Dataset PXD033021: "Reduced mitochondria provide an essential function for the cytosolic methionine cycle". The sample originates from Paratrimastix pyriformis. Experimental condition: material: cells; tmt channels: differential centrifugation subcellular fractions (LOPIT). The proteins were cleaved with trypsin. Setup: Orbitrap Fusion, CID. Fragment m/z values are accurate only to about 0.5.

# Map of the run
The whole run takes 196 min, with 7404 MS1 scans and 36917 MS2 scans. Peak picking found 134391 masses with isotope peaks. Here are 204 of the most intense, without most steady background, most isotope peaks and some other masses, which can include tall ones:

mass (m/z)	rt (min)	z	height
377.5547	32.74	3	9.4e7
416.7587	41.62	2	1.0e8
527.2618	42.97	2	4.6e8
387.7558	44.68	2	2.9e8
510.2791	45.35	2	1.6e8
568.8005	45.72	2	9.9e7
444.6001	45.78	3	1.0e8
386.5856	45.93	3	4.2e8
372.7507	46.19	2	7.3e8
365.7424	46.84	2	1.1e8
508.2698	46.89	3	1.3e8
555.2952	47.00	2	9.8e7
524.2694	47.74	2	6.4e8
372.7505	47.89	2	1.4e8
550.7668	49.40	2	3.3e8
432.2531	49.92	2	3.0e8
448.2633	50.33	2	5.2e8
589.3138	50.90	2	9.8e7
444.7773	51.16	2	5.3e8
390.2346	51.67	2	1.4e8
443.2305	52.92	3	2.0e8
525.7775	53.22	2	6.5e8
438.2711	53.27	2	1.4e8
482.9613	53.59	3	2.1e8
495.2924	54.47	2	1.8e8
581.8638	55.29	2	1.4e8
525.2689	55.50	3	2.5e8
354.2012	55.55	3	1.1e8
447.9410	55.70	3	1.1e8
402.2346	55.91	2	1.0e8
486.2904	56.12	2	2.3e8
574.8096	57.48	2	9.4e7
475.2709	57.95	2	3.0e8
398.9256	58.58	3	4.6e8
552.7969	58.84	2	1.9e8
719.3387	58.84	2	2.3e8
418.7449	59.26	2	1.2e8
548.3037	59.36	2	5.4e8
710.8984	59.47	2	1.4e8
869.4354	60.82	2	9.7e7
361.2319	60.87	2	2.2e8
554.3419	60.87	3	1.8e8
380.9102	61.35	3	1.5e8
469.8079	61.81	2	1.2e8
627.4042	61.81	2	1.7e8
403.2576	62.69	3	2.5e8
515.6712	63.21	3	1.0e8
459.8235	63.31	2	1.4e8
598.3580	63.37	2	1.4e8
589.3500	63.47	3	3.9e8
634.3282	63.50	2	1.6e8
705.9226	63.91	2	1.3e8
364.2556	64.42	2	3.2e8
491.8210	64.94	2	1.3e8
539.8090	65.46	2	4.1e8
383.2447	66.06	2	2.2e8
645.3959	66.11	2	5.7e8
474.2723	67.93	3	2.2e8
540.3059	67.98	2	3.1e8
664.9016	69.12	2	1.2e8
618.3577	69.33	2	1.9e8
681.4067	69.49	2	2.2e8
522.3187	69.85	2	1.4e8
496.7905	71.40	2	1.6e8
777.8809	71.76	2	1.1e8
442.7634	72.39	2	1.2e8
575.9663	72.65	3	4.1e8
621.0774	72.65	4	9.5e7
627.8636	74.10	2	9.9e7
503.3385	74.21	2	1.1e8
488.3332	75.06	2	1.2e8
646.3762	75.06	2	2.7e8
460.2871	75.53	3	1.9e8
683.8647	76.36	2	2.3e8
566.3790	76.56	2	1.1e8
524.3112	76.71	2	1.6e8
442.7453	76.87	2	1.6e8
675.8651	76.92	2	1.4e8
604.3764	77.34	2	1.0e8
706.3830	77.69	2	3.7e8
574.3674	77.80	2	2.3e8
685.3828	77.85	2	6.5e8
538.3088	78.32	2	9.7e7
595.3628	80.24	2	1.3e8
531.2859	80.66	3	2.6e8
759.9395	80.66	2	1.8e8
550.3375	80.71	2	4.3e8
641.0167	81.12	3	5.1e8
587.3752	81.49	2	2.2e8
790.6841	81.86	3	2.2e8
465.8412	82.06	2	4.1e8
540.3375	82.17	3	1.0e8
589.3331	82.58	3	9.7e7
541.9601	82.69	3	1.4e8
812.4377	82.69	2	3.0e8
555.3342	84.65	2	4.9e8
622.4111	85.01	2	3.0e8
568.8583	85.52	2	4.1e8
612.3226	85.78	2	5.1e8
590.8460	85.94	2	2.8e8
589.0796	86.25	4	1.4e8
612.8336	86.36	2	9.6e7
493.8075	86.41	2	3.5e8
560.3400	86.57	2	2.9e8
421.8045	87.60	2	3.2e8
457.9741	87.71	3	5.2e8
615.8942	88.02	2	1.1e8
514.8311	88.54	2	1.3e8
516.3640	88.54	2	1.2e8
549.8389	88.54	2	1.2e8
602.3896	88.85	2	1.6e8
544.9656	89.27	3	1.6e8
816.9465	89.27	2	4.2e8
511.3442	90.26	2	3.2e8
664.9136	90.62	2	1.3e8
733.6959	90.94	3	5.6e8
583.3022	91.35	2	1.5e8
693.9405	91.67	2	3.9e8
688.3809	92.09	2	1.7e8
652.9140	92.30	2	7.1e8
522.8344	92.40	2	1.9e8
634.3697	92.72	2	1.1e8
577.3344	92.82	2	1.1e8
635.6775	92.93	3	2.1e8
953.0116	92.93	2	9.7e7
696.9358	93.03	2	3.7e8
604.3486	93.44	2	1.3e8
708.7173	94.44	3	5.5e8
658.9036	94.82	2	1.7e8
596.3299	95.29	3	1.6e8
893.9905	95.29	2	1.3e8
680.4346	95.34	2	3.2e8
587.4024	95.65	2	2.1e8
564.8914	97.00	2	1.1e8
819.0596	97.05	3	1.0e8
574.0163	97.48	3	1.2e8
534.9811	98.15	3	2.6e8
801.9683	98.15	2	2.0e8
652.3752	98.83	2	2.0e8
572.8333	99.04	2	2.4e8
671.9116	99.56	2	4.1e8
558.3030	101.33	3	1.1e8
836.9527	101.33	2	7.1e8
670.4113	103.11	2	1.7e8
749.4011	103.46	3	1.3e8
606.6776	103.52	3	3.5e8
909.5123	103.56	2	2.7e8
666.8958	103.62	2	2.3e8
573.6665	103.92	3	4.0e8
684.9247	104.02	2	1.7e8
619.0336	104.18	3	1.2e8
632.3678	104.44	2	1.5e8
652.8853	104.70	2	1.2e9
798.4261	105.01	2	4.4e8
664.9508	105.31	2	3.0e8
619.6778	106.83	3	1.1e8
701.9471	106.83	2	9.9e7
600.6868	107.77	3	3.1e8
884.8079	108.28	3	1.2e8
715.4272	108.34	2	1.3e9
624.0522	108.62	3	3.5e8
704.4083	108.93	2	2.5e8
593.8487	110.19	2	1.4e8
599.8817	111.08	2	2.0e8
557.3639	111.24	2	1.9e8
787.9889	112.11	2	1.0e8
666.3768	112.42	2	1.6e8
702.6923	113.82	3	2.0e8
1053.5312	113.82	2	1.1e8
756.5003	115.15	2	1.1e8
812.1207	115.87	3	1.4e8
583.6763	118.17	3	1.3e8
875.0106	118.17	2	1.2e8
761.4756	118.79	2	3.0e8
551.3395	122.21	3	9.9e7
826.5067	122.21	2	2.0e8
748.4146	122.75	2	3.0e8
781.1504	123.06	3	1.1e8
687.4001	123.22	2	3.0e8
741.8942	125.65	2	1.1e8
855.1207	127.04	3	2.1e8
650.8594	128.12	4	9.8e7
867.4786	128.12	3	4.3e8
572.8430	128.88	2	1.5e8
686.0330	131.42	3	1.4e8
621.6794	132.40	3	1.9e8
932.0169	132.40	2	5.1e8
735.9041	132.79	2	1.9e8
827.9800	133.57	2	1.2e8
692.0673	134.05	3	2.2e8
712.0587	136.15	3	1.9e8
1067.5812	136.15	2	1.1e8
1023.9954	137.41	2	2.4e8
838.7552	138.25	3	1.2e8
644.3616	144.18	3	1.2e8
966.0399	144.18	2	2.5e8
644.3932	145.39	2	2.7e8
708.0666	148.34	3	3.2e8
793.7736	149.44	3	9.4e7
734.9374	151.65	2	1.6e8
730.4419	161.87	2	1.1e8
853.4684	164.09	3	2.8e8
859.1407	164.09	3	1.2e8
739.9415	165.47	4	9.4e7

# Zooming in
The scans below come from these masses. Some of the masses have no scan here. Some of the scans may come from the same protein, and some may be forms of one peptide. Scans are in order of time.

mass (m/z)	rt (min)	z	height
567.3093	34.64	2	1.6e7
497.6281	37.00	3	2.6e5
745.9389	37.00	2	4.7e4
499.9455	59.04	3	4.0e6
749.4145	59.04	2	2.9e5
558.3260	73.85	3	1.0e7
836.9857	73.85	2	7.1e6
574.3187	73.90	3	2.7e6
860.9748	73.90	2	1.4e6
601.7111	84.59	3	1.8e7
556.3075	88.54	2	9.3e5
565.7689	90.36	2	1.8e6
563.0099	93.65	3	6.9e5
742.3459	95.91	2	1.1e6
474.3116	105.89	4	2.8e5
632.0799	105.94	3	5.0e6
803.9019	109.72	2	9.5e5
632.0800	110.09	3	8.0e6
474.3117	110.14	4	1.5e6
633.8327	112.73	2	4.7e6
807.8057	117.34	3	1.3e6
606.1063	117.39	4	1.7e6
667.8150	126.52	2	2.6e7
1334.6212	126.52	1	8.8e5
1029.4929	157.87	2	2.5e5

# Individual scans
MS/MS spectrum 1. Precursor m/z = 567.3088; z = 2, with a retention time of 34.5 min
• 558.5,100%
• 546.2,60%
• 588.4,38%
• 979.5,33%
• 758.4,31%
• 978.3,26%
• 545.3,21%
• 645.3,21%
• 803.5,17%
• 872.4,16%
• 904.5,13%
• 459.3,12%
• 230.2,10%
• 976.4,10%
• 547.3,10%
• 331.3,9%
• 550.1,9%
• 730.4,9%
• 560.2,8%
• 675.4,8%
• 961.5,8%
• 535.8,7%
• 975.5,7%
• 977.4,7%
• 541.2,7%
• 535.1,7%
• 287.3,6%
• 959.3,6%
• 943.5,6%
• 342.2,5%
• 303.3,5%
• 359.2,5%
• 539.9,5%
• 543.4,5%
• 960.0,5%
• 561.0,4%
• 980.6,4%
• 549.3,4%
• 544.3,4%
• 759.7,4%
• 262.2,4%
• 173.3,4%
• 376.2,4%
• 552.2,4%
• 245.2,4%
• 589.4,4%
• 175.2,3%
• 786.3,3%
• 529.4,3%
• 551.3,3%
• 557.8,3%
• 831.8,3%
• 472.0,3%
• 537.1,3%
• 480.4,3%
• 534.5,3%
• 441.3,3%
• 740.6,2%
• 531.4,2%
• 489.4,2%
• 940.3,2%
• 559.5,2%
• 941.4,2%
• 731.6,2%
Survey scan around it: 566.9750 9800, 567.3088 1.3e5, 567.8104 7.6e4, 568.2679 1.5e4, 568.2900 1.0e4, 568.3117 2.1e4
Assigned peaks:
175.2 → y1 +R
262.2 → y2 +S
376.2 → y3 +N
546.2 → y5 +GI
675.4 → y6 +E
803.5 → y7 +Q
331.3 → b1 +[+229.1629]-T
459.3 → b2 +Q
588.4 → b3 +E
645.3 → b4 +G
758.4 → b5 +I
872.4 → b6 +N
359.2 → y3-NH3
786.3 → y7-NH3
441.3 → b2-H2O
303.3 → a1
560.2 → a3
730.4 → a5
558.5 → p-H2O++
547.3 → y5 iso1
589.4 → b3 iso1
Candidates, best first: {"[+229.1629]-TQEGINSR": "almost certain"}
Source protein: 60S ribosomal protein L30 (PAPYR_9459, A0ABQ8UCE6)

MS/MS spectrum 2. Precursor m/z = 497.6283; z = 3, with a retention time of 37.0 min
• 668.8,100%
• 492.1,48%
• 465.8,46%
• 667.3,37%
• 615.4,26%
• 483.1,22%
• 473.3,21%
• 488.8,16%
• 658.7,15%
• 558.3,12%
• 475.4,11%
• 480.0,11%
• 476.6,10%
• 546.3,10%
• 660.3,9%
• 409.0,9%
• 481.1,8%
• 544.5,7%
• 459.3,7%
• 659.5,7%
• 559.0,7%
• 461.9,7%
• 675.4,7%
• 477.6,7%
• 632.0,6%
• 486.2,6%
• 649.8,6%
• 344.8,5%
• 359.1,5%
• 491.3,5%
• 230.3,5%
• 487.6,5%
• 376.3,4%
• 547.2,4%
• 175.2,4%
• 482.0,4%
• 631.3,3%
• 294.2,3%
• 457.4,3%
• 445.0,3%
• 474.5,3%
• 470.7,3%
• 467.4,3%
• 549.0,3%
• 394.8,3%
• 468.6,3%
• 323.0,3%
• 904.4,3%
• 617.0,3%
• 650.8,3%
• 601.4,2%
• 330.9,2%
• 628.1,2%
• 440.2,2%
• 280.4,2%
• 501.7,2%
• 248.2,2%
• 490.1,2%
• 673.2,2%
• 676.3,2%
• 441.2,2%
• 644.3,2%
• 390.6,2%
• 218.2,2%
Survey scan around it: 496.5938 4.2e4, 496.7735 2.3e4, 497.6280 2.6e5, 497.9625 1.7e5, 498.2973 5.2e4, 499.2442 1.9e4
Against scan 1, the neutral mass is about 357.26 Da heavier. Recurring here: that scan's y1, y3, y5 and y6.
Assigned peaks:
175.2 → y1 +R
376.3 → y3 +NS
546.3 → y5 +GI
675.4 → y6 +E
904.4 → y8 +TQ
409.0 → b3++ +[+229.1629]-K[+229.1629]TQ
473.3 → b4++ +E
558.3 → b6++ +GI
615.4 → b7++ +N
658.7 → b8++ +S
492.1 → p-H2O+++
547.2 → y5 iso1
676.3 → y6 iso1
Candidates, best first: {"[+229.1629]-K[+229.1629]TQEGINSR": "almost certain"}
Source protein: 60S ribosomal protein L30 (PAPYR_9459, A0ABQ8UCE6)

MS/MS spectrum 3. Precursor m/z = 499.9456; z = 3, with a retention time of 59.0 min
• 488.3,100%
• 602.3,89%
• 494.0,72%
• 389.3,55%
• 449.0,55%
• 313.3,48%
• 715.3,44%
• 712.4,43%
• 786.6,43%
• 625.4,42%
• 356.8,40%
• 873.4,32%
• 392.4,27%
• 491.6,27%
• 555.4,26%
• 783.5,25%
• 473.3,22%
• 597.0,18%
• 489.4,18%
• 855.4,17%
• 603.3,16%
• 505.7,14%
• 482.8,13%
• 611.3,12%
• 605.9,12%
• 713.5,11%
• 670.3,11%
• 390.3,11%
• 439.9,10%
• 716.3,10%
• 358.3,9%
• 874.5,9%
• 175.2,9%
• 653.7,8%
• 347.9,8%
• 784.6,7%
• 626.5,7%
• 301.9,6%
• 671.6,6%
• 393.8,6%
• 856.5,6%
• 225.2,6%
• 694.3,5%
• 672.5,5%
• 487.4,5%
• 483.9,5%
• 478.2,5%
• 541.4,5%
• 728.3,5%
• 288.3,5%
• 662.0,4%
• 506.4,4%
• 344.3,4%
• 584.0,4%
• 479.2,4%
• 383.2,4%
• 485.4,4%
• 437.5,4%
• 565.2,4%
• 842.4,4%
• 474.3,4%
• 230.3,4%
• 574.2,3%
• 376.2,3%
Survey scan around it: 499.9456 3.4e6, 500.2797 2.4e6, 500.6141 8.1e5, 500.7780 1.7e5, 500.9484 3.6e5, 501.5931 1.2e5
Assigned peaks:
175.2 → y1 +R
288.3 → y2 +I
389.3 → y3 +T
488.3 → y4 +V
625.4 → y5 +H
313.3 → y5++
712.4 → y6 +S
356.8 → y6++
783.5 → y7 +A
392.4 → y7++
449.0 → y8++ +I
344.3 → b1 +[+229.1629]-N
473.3 → b2 +E
602.3 → b3 +E
715.3 → b4 +I
358.3 → b4++
393.8 → b5++ +A
873.4 → b6 +S
505.7 → b7++ +H
555.4 → b8++ +V
605.9 → b9++ +T
439.9 → y8-H2O++
597.0 → b9-H2O++
574.2 → a3
494.0 → p-H2O+++
390.3 → y3 iso1
474.3 → b2 iso1
489.4 → y4 iso1
603.3 → b3 iso1
626.5 → y5 iso1
713.5 → y6 iso1
716.3 → b4 iso1
784.6 → y7 iso1
874.5 → b6 iso1
Candidates, best first: {"[+229.1629]-NEEIASHVTIR": "almost certain"}
Source protein: 60S ribosomal protein L11 (PAPYR_9402, A0ABQ8UFL0)

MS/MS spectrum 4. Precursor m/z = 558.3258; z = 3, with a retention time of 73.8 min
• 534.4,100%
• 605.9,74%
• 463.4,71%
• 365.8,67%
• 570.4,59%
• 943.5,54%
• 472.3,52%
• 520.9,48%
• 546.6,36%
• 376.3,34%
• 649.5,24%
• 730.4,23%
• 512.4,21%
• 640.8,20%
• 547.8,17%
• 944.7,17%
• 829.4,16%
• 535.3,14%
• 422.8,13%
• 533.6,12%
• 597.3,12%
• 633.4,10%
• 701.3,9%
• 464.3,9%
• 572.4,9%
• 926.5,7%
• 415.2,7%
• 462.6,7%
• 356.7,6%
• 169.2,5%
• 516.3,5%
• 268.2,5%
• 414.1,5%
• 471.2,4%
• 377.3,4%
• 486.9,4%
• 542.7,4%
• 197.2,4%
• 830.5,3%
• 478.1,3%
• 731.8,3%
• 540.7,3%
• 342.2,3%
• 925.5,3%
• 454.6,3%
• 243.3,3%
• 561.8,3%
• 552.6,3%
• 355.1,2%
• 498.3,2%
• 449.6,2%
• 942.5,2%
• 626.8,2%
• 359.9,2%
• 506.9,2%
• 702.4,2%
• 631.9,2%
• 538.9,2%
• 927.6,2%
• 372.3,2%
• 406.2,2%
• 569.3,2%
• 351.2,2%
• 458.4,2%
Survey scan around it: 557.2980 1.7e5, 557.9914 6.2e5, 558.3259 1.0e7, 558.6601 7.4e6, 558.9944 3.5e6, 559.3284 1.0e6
Assigned peaks:
376.3 → y1 +K[+229.1629]
463.4 → y2 +S
534.4 → y3 +A
633.4 → y4 +V
730.4 → y5 +P
365.8 → y5++
422.8 → y6++ +N
486.9 → y7++ +Q
471.2 → b2 +[+229.1629]-QL
572.4 → b3 +T
701.3 → b4 +E
829.4 → b5 +Q
415.2 → b5++
943.5 → b6 +N
472.3 → b6++
520.9 → b7++ +P
570.4 → b8++ +V
605.9 → b9++ +A
516.3 → y3-H2O
356.7 → y5-H2O++
925.5 → b6-H2O
926.5 → b6-NH3
649.5 → b10++ or y10-H2O++
377.3 → y1 iso1
464.3 → y2 iso1
535.3 → y3 iso1
702.4 → b4 iso1
830.5 → b5 iso1
927.6 → b6-NH3 iso1
Candidates, best first: {"[+229.1629]-QLTEQNPVASK[+229.1629]": "almost certain"}
Source protein: 60S ribosomal protein L11 (PAPYR_9402, A0ABQ8UFL0)

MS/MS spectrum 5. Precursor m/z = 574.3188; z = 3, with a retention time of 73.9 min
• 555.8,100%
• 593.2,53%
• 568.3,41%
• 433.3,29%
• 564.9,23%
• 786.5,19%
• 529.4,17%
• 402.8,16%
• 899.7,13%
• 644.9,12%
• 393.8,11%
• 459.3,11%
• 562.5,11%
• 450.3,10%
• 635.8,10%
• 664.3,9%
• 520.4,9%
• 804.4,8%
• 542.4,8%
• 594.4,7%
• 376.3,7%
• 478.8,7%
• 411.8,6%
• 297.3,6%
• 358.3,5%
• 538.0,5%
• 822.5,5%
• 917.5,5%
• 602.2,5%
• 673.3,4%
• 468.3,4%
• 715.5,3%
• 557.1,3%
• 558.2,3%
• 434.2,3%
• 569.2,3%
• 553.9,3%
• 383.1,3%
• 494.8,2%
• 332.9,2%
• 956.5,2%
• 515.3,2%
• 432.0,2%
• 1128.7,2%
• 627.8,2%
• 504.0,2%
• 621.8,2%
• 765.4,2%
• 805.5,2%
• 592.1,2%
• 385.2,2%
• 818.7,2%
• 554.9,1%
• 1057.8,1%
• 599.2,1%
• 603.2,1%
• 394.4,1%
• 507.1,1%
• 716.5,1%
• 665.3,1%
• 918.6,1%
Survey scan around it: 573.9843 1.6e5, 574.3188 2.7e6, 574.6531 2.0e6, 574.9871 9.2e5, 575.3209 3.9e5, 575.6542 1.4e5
Assigned peaks:
376.3 → y1 +K[+229.1629]
433.3 → y2 +G
593.2 → y3 +C[+57.0215]
297.3 → y3++
664.3 → y4 +A
332.9 → y4++
822.5 → y6 +GT
411.8 → y6++
468.3 → y7++ +L
602.2 → b4
715.5 → b5 +L
786.5 → b6 +A
393.8 → b6++
899.7 → b7 +L
450.3 → b7++
956.5 → b8 +G
478.8 → b8++
529.4 → b9++ +T
1128.7 → b10 +A
564.9 → b10++
644.9 → b11++ +C[+57.0215]
673.3 → b12++ +G
804.4 → y6-H2O
402.8 → y6-H2O++
917.5 → y7-H2O
459.3 → y7-H2O++
520.4 → b9-H2O++
555.8 → b10-H2O++
635.8 → b11-H2O++
568.3 → p-H2O+++
434.2 → y2 iso1
594.4 → y3 iso1
603.2 → b4 iso1
665.3 → y4 iso1
716.5 → b5 iso1
805.5 → y6-H2O iso1
918.6 → y7-H2O iso1
Candidates, best first: {"[+229.1629]-SGNNLALGTAC[+57.0215]GK[+229.1629]": "almost certain"}
Source protein: 60S ribosomal protein L30 (PAPYR_9459, A0ABQ8UCE6)

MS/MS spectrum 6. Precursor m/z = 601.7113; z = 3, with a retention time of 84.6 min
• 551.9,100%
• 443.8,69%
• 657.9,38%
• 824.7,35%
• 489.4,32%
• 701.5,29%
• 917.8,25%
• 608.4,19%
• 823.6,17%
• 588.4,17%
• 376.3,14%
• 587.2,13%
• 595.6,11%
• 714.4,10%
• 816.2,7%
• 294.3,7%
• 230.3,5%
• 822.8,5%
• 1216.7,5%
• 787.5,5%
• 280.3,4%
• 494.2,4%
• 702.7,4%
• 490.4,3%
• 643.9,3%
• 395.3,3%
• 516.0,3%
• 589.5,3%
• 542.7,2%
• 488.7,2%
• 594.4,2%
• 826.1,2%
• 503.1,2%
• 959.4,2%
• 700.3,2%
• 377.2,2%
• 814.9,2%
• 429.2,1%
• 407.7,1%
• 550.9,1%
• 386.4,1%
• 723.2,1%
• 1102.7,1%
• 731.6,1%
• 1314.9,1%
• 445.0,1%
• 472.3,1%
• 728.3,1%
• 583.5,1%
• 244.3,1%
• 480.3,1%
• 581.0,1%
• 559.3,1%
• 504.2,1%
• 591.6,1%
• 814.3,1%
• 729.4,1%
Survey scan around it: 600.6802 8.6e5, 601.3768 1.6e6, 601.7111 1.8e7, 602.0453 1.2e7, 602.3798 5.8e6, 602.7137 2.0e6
Assigned peaks:
376.3 → y1 +K[+229.1629]
489.4 → y2 +L
588.4 → y3 +V
701.5 → y4 +L
1216.7 → y9
294.3 → b1++ +[+229.1629]-K[+229.1629]
443.8 → b4++ +PSD
494.2 → b5++ +T
551.9 → b6++ +D
608.4 → b7++ +L
657.9 → b8++ +V
714.4 → b9++ +L
542.7 → b6-H2O++
595.6 → p-H2O+++
377.2 → y1 iso1
490.4 → y2 iso1
589.5 → y3 iso1
Candidates, best first: {"[+229.1629]-K[+229.1629]PSDTDLVLK[+229.1629]": "almost certain"}
Source protein: RING-box protein 1a (PAPYR_12508, A0ABQ8U423)

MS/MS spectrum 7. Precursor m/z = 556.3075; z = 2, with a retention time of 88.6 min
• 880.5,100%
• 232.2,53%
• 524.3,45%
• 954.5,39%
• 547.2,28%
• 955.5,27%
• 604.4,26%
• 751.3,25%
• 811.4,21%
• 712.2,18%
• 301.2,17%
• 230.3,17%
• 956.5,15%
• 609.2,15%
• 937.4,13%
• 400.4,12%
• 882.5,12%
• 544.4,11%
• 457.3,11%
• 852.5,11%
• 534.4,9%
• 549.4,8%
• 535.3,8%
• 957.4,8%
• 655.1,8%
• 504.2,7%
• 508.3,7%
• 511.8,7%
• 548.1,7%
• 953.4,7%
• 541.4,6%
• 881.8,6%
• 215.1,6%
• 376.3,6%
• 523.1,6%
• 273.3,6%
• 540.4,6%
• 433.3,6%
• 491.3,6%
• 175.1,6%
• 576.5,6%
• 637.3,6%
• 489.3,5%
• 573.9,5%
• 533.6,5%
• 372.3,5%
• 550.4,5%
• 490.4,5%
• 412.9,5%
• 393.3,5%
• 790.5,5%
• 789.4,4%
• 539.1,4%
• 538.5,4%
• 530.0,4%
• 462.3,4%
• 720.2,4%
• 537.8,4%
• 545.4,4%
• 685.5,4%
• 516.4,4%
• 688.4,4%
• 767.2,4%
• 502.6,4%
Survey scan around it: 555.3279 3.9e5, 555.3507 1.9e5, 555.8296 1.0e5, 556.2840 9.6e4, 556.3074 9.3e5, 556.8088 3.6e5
Assigned peaks:
175.1 → y1 +R
232.2 → y2 +G
508.3 → y4 +FE
712.2 → y6 +GF
811.4 → y7 +V
301.2 → b1 +[+229.1629]-A
400.4 → b2 +V
457.3 → b3 +G
604.4 → b4 +F
751.3 → b5 +F
880.5 → b6 +E
937.4 → b7 +G
215.1 → y2-NH3
637.3 → y5-H2O
273.3 → a1
372.3 → a2
852.5 → a6
547.2 → p-H2O++
Candidates, best first: {"[+229.1629]-AVGFFEGR": "almost certain"}
Source protein: Insoluble matrix shell protein 1 (PAPYR_6279, A0ABQ8UFJ8)

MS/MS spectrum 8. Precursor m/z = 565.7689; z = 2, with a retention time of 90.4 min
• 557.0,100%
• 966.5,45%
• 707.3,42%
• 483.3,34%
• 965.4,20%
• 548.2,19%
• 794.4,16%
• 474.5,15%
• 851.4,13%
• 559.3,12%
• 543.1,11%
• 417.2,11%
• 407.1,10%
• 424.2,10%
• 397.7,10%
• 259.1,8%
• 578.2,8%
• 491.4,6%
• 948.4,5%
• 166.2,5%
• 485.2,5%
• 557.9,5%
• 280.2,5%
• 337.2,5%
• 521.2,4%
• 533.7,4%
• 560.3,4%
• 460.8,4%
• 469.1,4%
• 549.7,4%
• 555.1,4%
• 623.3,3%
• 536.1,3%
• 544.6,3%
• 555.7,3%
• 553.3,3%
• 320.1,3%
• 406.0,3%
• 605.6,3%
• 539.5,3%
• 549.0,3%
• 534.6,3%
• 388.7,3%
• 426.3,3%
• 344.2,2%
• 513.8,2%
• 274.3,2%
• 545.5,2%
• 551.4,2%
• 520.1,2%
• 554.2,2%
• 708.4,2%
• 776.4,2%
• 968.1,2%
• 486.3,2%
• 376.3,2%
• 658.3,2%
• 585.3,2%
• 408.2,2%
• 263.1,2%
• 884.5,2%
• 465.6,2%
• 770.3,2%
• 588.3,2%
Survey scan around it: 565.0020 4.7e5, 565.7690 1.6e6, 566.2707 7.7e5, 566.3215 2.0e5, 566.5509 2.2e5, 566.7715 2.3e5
Assigned peaks:
166.2 → y1 +F
280.2 → y2 +N
337.2 → y3 +G
424.2 → y4 +S
553.3 → y5 +E
344.2 → b1 +[+229.1629]-N
491.4 → b2 +F
578.2 → b3 +S
707.3 → b4 +E
794.4 → b5 +S
851.4 → b6 +G
965.4 → b7 +N
320.1 → y3-NH3
407.1 → y4-NH3
623.3 → y6-NH3
776.4 → b5-H2O
948.4 → b7-NH3
557.0 → p-H2O++
408.2 → y4-NH3 iso1
708.4 → b4 iso1
Candidates, best first: {"[+229.1629]-NFSESGNF": "almost certain"}
Source protein: 60S ribosomal protein L11 (PAPYR_9402, A0ABQ8UFL0)

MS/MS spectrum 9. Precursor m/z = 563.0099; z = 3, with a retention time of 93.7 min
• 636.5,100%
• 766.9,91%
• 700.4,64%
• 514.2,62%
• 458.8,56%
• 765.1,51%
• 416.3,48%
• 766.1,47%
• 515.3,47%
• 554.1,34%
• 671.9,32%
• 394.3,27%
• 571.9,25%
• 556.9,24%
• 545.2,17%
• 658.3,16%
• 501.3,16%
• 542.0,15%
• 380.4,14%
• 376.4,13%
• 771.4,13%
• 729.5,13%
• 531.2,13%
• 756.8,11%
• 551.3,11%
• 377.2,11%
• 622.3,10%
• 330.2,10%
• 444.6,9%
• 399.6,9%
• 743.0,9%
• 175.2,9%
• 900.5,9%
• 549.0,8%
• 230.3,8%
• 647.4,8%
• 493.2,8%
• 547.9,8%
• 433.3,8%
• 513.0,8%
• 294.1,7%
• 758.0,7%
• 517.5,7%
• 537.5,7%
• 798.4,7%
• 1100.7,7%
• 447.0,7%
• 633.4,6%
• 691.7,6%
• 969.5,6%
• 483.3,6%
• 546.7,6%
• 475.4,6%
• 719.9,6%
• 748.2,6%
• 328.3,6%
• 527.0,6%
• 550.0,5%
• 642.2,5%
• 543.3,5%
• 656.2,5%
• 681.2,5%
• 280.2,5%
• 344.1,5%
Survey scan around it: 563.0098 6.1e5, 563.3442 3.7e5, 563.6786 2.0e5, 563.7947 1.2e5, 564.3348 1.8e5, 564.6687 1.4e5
Assigned peaks:
175.2 → y1 +R
416.3 → y4 +AGL
545.2 → y5 +E
771.4 → y7 +IL
900.5 → y8 +E
1100.7 → y10 +AE
294.1 → b1++ +[+229.1629]-K[+229.1629]
394.3 → b3++ +AE
458.8 → b4++ +E
571.9 → b6++ +IL
636.5 → b7++ +E
671.9 → b8++ +A
700.4 → b9++ +G
756.8 → b10++ +L
658.3 → y6 or b2
556.9 → p-H2O+++
Candidates, best first: {"[+229.1629]-K[+229.1629]AEEILEAGLR": "almost certain"}
Source protein: 60S ribosomal protein L11 (PAPYR_9402, A0ABQ8UFL0)

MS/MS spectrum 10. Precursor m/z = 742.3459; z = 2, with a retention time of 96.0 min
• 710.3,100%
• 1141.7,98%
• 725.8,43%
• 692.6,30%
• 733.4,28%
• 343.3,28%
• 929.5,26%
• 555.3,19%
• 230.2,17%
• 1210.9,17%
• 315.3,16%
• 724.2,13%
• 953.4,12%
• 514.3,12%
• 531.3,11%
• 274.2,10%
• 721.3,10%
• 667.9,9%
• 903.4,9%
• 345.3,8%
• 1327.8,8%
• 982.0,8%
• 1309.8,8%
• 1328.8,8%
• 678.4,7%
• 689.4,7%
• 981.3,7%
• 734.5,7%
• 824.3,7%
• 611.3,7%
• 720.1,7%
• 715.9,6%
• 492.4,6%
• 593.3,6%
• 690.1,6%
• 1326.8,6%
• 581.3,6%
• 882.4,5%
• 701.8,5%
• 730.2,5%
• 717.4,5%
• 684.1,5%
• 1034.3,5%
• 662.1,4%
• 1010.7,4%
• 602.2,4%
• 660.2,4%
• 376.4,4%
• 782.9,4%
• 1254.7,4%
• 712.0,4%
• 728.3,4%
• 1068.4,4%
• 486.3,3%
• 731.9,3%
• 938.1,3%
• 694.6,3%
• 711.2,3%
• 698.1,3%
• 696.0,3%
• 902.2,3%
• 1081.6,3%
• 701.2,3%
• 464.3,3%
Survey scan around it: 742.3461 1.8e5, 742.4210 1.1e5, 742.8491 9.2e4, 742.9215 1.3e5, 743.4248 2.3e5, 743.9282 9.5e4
Assigned peaks:
581.3 → y4
710.3 → y5 +E
824.3 → y7 +GG
953.4 → y8 +E
1068.4 → y9 +D
531.3 → b2 +[+229.1629]-WD
660.2 → b3 +E
717.4 → b4 +G
903.4 → b6 +GE
1034.3 → b7 +M
514.3 → b2-NH3
689.4 → a4
733.4 → p-H2O++
711.2 → y5 iso1
Candidates, best first: {"[+229.1629]-WDEGGEMFQR": "highly likely"}
Source protein: Uncharacterized protein (PAPYR_515, A0ABQ8UVU6)

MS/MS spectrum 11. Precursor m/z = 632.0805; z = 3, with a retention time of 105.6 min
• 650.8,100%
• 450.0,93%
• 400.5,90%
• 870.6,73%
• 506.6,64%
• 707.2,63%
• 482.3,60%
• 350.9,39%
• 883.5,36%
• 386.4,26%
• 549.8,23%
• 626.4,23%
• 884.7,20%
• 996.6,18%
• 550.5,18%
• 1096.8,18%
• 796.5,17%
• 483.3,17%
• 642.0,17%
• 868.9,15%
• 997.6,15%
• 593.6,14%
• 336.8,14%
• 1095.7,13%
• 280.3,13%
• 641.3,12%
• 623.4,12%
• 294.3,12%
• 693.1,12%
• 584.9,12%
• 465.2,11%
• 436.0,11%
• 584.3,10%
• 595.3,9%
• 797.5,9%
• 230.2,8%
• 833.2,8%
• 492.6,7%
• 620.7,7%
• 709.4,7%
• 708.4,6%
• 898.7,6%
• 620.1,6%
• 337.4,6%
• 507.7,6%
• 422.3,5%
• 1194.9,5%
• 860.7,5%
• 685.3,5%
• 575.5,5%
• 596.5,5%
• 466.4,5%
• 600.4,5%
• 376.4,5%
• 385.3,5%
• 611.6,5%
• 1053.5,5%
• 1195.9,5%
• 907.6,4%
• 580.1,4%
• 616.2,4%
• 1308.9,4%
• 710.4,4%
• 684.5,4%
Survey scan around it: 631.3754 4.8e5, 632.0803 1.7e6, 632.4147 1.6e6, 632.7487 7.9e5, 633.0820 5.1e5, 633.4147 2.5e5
Assigned peaks:
385.3 → y3 +PLR
482.3 → y4 +P
595.3 → y5 +I
709.4 → y6 +N
796.5 → y7 +S
883.5 → y8 +S
996.6 → y9 +I
1095.7 → y10 +V
1194.9 → y11 +V
294.3 → b1++ +[+229.1629]-K[+229.1629]
350.9 → b2++ +I
400.5 → b3++ +V
898.7 → b4 +V
450.0 → b4++
506.6 → b5++ +I
549.8 → b6++ +S
593.6 → b7++ +S
650.8 → b8++ +N
707.2 → b9++ +I
860.7 → b12++ +PPL
465.2 → y4-NH3
870.6 → a4
626.4 → p-H2O+++
466.4 → y4-NH3 iso1
483.3 → y4 iso1
710.4 → y6 iso1
797.5 → y7 iso1
997.6 → y9 iso1
1195.9 → y11 iso1
Candidates, best first: {"[+229.1629]-K[+229.1629]IVVISSNIPPLR": "almost certain"}
Source protein: 60S ribosomal protein L30 (PAPYR_9459, A0ABQ8UCE6)

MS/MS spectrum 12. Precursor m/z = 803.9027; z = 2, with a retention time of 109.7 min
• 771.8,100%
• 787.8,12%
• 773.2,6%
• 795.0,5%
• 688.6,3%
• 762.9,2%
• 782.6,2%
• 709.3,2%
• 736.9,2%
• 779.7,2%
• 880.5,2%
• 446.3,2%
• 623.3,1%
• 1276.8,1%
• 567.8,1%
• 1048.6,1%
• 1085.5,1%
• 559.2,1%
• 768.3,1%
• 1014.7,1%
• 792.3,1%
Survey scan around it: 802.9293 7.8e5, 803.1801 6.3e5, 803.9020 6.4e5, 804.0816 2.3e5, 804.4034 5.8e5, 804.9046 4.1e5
Assigned peaks:
688.6 → b4
1085.5 → b7 +YYA
795.0 → p-H2O++
Candidates, best first: {"[+229.1629]-SEIEYYAM[+15.9949]LSR": "highly likely"}
Source protein: 60S ribosomal protein L30 (PAPYR_9459, A0ABQ8UCE6)

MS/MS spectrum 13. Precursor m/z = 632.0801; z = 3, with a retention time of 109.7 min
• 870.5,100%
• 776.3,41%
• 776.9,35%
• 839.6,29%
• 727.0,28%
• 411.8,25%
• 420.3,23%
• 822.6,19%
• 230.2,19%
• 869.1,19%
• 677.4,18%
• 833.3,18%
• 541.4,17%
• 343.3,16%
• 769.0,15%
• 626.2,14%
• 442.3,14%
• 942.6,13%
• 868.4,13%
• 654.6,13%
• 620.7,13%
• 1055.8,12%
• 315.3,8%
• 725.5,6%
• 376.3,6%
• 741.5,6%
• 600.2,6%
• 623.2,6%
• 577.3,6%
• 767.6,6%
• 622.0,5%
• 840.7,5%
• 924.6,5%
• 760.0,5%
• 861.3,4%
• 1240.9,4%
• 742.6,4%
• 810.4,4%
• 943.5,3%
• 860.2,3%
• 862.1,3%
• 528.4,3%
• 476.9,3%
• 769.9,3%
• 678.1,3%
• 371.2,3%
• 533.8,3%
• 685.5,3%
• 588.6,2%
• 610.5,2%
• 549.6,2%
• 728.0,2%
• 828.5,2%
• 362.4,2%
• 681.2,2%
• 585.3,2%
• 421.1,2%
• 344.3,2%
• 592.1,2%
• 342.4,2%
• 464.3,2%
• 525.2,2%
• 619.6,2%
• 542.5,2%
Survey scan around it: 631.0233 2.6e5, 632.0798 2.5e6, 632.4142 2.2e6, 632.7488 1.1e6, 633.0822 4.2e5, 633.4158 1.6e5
Assigned peaks:
376.3 → y1 +K[+229.1629]
839.6 → y5
420.3 → y5++
476.9 → y6++ +I
533.8 → y7++ +N
1240.9 → y9 +SS
620.7 → y9++
677.4 → y10++ +I
727.0 → y11++ +V
776.3 → y12++ +V
343.3 → b1 +[+229.1629]-I
442.3 → b2 +V
541.4 → b3 +V
654.6 → b4 +I
741.5 → b5 +S
828.5 → b6 +S
942.6 → b7 +N
1055.8 → b8 +I
528.4 → b8++
760.0 → b12++
725.5 → y4-NH3
822.6 → y5-NH3
767.6 → y12-H2O++
924.6 → b7-H2O
315.3 → a1
626.2 → p-H2O+++
542.5 → b3 iso1
840.7 → y5 iso1
943.5 → b7 iso1
Candidates, best first: {"[+229.1629]-IVVISSNIPPLRK[+229.1629]": "almost certain"}
Source protein: 60S ribosomal protein L30 (PAPYR_9459, A0ABQ8UCE6)

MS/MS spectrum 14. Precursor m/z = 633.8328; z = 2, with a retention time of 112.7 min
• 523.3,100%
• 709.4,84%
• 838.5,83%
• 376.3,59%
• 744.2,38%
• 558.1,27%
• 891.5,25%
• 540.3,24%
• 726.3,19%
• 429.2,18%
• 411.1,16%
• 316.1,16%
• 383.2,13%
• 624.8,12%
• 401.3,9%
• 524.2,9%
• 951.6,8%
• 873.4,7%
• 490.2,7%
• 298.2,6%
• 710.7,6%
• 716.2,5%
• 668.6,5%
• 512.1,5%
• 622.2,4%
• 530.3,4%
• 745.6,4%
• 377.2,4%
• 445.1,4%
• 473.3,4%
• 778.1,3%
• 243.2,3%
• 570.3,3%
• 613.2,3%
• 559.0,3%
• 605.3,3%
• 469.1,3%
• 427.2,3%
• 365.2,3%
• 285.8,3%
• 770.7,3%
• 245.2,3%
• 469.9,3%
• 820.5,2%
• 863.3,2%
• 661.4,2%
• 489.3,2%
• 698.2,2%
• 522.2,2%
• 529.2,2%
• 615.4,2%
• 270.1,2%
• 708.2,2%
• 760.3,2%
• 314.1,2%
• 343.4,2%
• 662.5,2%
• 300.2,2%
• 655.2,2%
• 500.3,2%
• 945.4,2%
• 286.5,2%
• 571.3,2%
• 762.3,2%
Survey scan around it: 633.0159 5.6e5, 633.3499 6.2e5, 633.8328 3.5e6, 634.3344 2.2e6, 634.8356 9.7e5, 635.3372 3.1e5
Assigned peaks:
376.3 → y1 +K[+229.1629]
523.3 → y2 +F
709.4 → y3 +W
838.5 → y4 +E
951.6 → y5 +I
245.2 → b2 +ED
316.1 → b3 +A
429.2 → b4 +I
558.1 → b5 +E
744.2 → b6 +W
891.5 → b7 +F
820.5 → y4-H2O
298.2 → b3-H2O
411.1 → b4-H2O
540.3 → b5-H2O
726.3 → b6-H2O
873.4 → b7-H2O
401.3 → a4
530.3 → a5
624.8 → p-H2O++
377.2 → y1 iso1
524.2 → y2 iso1
559.0 → b5 iso1
Candidates, best first: {"EDAIEWFK[+229.1629]": "almost certain"}
Source protein: 60S ribosomal protein L11 (PAPYR_9402, A0ABQ8UFL0)

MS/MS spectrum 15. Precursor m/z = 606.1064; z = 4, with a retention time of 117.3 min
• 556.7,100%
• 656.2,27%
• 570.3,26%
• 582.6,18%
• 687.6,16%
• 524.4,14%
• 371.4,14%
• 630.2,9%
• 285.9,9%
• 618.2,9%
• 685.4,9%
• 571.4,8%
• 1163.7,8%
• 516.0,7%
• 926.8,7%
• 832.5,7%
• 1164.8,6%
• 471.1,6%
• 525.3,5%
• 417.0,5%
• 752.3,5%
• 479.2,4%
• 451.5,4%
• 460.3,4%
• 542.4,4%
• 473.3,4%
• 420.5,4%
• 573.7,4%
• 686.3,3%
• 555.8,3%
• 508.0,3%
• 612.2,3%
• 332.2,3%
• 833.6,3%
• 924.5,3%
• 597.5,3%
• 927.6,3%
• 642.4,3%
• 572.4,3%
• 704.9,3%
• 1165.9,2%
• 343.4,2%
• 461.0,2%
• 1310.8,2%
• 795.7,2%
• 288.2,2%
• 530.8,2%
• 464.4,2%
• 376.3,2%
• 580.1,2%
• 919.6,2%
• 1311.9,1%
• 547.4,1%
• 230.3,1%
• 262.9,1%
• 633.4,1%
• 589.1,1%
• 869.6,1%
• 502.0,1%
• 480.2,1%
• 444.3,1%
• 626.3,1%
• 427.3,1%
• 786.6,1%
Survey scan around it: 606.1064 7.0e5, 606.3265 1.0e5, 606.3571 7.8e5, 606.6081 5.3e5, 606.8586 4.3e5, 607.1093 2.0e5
Assigned peaks:
473.3 → y2 +PK[+229.1629]
570.3 → y3 +P
285.9 → y3++
508.0 → y5++ +SK[+229.1629]
556.7 → y6++ +P
630.2 → y7++ +F
687.6 → y8++ +D
795.7 → y10++ +SE
343.4 → b1 +[+229.1629]-L
685.4 → b4 +TIQ
832.5 → b5 +F
1163.7 → b8 +SED
582.6 → b8++
1310.8 → b9 +F
656.2 → b9++
926.8 → b12++ +PSK[+229.1629]
571.4 → y3 iso1
686.3 → b4 iso1
833.6 → b5 iso1
1164.8 → b8 iso1
1311.9 → b9 iso1
Candidates, best first: {"[+229.1629]-LTIQFSEDFPSK[+229.1629]PPK[+229.1629]": "almost certain"}
Source protein: SUMO-conjugating enzyme UBC9-B (PAPYR_1927, A0ABQ8USH7)

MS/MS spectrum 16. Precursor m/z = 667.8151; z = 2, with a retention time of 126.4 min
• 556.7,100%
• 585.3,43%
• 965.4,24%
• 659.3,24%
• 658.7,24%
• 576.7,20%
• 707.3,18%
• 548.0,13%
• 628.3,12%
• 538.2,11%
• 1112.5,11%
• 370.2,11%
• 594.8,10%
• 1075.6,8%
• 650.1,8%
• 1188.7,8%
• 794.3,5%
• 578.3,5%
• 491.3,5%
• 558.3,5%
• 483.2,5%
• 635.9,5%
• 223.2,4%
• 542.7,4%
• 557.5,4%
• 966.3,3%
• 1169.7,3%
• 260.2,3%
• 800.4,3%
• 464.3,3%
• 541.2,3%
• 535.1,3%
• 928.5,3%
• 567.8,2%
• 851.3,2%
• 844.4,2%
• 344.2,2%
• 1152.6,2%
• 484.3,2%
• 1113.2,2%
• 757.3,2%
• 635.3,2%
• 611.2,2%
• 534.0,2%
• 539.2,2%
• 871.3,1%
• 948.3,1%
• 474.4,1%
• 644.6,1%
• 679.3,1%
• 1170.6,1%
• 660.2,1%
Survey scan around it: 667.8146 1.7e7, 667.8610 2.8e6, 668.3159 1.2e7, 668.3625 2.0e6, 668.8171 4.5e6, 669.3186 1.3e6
Relative to scan 8, the neutral mass is about 204.09 Da heavier. Recurring here: scan 8's b1, b2, b3, b4, b5, b6 and b7. Moved by the same mass: that scan's y1 to 370.2 (y3 here), y3 to 541.2 (y5 here), y4 to 628.3 (y6 here).
Assigned peaks:
223.2 → y2 +GF
370.2 → y3 +F
541.2 → y5 +GN
628.3 → y6 +S
844.4 → y8 +SE
344.2 → b1 +[+229.1629]-N
491.3 → b2 +F
578.3 → b3 +S
707.3 → b4 +E
794.3 → b5 +S
851.3 → b6 +G
965.4 → b7 +N
1112.5 → b8 +F
1169.7 → b9 +G
658.7 → p-H2O++
966.3 → b7 iso1
1170.6 → b9 iso1
Candidates, best first: {"[+229.1629]-NFSESGNFGF": "almost certain"}
Source protein: 60S ribosomal protein L11 (PAPYR_9402, A0ABQ8UFL0)

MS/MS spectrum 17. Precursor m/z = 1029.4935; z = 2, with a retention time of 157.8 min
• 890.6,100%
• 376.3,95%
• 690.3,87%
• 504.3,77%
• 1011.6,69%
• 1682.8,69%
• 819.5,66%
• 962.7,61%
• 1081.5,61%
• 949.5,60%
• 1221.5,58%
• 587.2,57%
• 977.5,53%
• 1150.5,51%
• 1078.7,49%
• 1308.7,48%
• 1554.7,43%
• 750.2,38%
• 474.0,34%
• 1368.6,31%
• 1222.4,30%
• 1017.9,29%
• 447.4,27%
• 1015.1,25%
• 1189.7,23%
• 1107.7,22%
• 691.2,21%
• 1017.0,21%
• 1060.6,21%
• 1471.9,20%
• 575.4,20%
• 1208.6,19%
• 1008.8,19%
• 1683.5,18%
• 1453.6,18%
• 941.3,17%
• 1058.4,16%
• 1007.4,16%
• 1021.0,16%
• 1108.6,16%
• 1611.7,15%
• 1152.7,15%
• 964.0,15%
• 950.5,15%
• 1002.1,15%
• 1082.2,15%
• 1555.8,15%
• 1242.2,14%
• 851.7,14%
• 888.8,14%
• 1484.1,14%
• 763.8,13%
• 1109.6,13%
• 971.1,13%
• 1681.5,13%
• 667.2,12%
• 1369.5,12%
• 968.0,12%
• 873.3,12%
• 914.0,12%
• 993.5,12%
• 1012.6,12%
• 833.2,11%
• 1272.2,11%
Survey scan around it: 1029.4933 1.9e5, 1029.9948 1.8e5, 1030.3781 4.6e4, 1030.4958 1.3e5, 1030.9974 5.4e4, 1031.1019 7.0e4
Assigned peaks: none
Candidates, best first: no peptide assigned

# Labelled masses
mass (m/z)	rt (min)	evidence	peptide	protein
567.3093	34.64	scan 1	[+229.1629]-TQEGINSR	60S ribosomal protein L30 (A0ABQ8UCE6)
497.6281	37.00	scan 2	[+229.1629]-K[+229.1629]TQEGINSR	60S ribosomal protein L30 (A0ABQ8UCE6)
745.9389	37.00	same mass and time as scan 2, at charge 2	[+229.1629]-K[+229.1629]TQEGINSR	60S ribosomal protein L30 (A0ABQ8UCE6)
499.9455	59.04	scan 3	[+229.1629]-NEEIASHVTIR	60S ribosomal protein L11 (A0ABQ8UFL0)
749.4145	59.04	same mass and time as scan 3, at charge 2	[+229.1629]-NEEIASHVTIR	60S ribosomal protein L11 (A0ABQ8UFL0)
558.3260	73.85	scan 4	[+229.1629]-QLTEQNPVASK[+229.1629]	60S ribosomal protein L11 (A0ABQ8UFL0)
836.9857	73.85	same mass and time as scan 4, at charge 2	[+229.1629]-QLTEQNPVASK[+229.1629]	60S ribosomal protein L11 (A0ABQ8UFL0)
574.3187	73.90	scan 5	[+229.1629]-SGNNLALGTAC[+57.0215]GK[+229.1629]	60S ribosomal protein L30 (A0ABQ8UCE6)
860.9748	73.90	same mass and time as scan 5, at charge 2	[+229.1629]-SGNNLALGTAC[+57.0215]GK[+229.1629]	60S ribosomal protein L30 (A0ABQ8UCE6)
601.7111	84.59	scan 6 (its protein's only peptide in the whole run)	[+229.1629]-K[+229.1629]PSDTDLVLK[+229.1629]	RING-box protein 1a (A0ABQ8U423) (rests on one peptide)
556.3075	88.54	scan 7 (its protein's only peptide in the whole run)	[+229.1629]-AVGFFEGR	Insoluble matrix shell protein 1 (A0ABQ8UFJ8) (rests on one peptide)
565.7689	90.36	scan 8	[+229.1629]-NFSESGNF	60S ribosomal protein L11 (A0ABQ8UFL0)
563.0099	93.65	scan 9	[+229.1629]-K[+229.1629]AEEILEAGLR	60S ribosomal protein L11 (A0ABQ8UFL0)
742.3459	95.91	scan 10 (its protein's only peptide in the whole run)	[+229.1629]-WDEGGEMFQR	Uncharacterized protein (A0ABQ8UVU6) (rests on one peptide)
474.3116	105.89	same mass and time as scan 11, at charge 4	[+229.1629]-K[+229.1629]IVVISSNIPPLR	60S ribosomal protein L30 (A0ABQ8UCE6)
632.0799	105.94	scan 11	[+229.1629]-K[+229.1629]IVVISSNIPPLR	60S ribosomal protein L30 (A0ABQ8UCE6)
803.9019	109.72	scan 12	[+229.1629]-SEIEYYAM[+15.9949]LSR	60S ribosomal protein L30 (A0ABQ8UCE6)
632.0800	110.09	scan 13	[+229.1629]-IVVISSNIPPLRK[+229.1629]	60S ribosomal protein L30 (A0ABQ8UCE6)
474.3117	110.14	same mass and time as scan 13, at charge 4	[+229.1629]-IVVISSNIPPLRK[+229.1629]	60S ribosomal protein L30 (A0ABQ8UCE6)
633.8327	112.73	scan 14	EDAIEWFK[+229.1629]	60S ribosomal protein L11 (A0ABQ8UFL0)
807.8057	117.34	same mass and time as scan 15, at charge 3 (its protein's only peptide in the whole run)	[+229.1629]-LTIQFSEDFPSK[+229.1629]PPK[+229.1629]	SUMO-conjugating enzyme UBC9-B (A0ABQ8USH7) (rests on one peptide)
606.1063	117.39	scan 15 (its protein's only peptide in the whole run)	[+229.1629]-LTIQFSEDFPSK[+229.1629]PPK[+229.1629]	SUMO-conjugating enzyme UBC9-B (A0ABQ8USH7) (rests on one peptide)
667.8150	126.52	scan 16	[+229.1629]-NFSESGNFGF	60S ribosomal protein L11 (A0ABQ8UFL0)
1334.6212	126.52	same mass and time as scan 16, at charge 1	[+229.1629]-NFSESGNFGF	60S ribosomal protein L11 (A0ABQ8UFL0)
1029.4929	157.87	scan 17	no label	-

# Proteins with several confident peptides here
- Scans 1, 2, 5, 11, 12 and 13: 6 peptides of 60S ribosomal protein L30 (PAPYR_9459, A0ABQ8UCE6). These scans cover residues 11-19, 46-70 and 77-89 of its 111 residues.
- Scans 3, 4, 8, 9, 14 and 16: 6 peptides of 60S ribosomal protein L11 (PAPYR_9402, A0ABQ8UFL0). These scans cover residues 82-92, 105-115, 118-128, 138-147 and 200-207 of its 489 residues.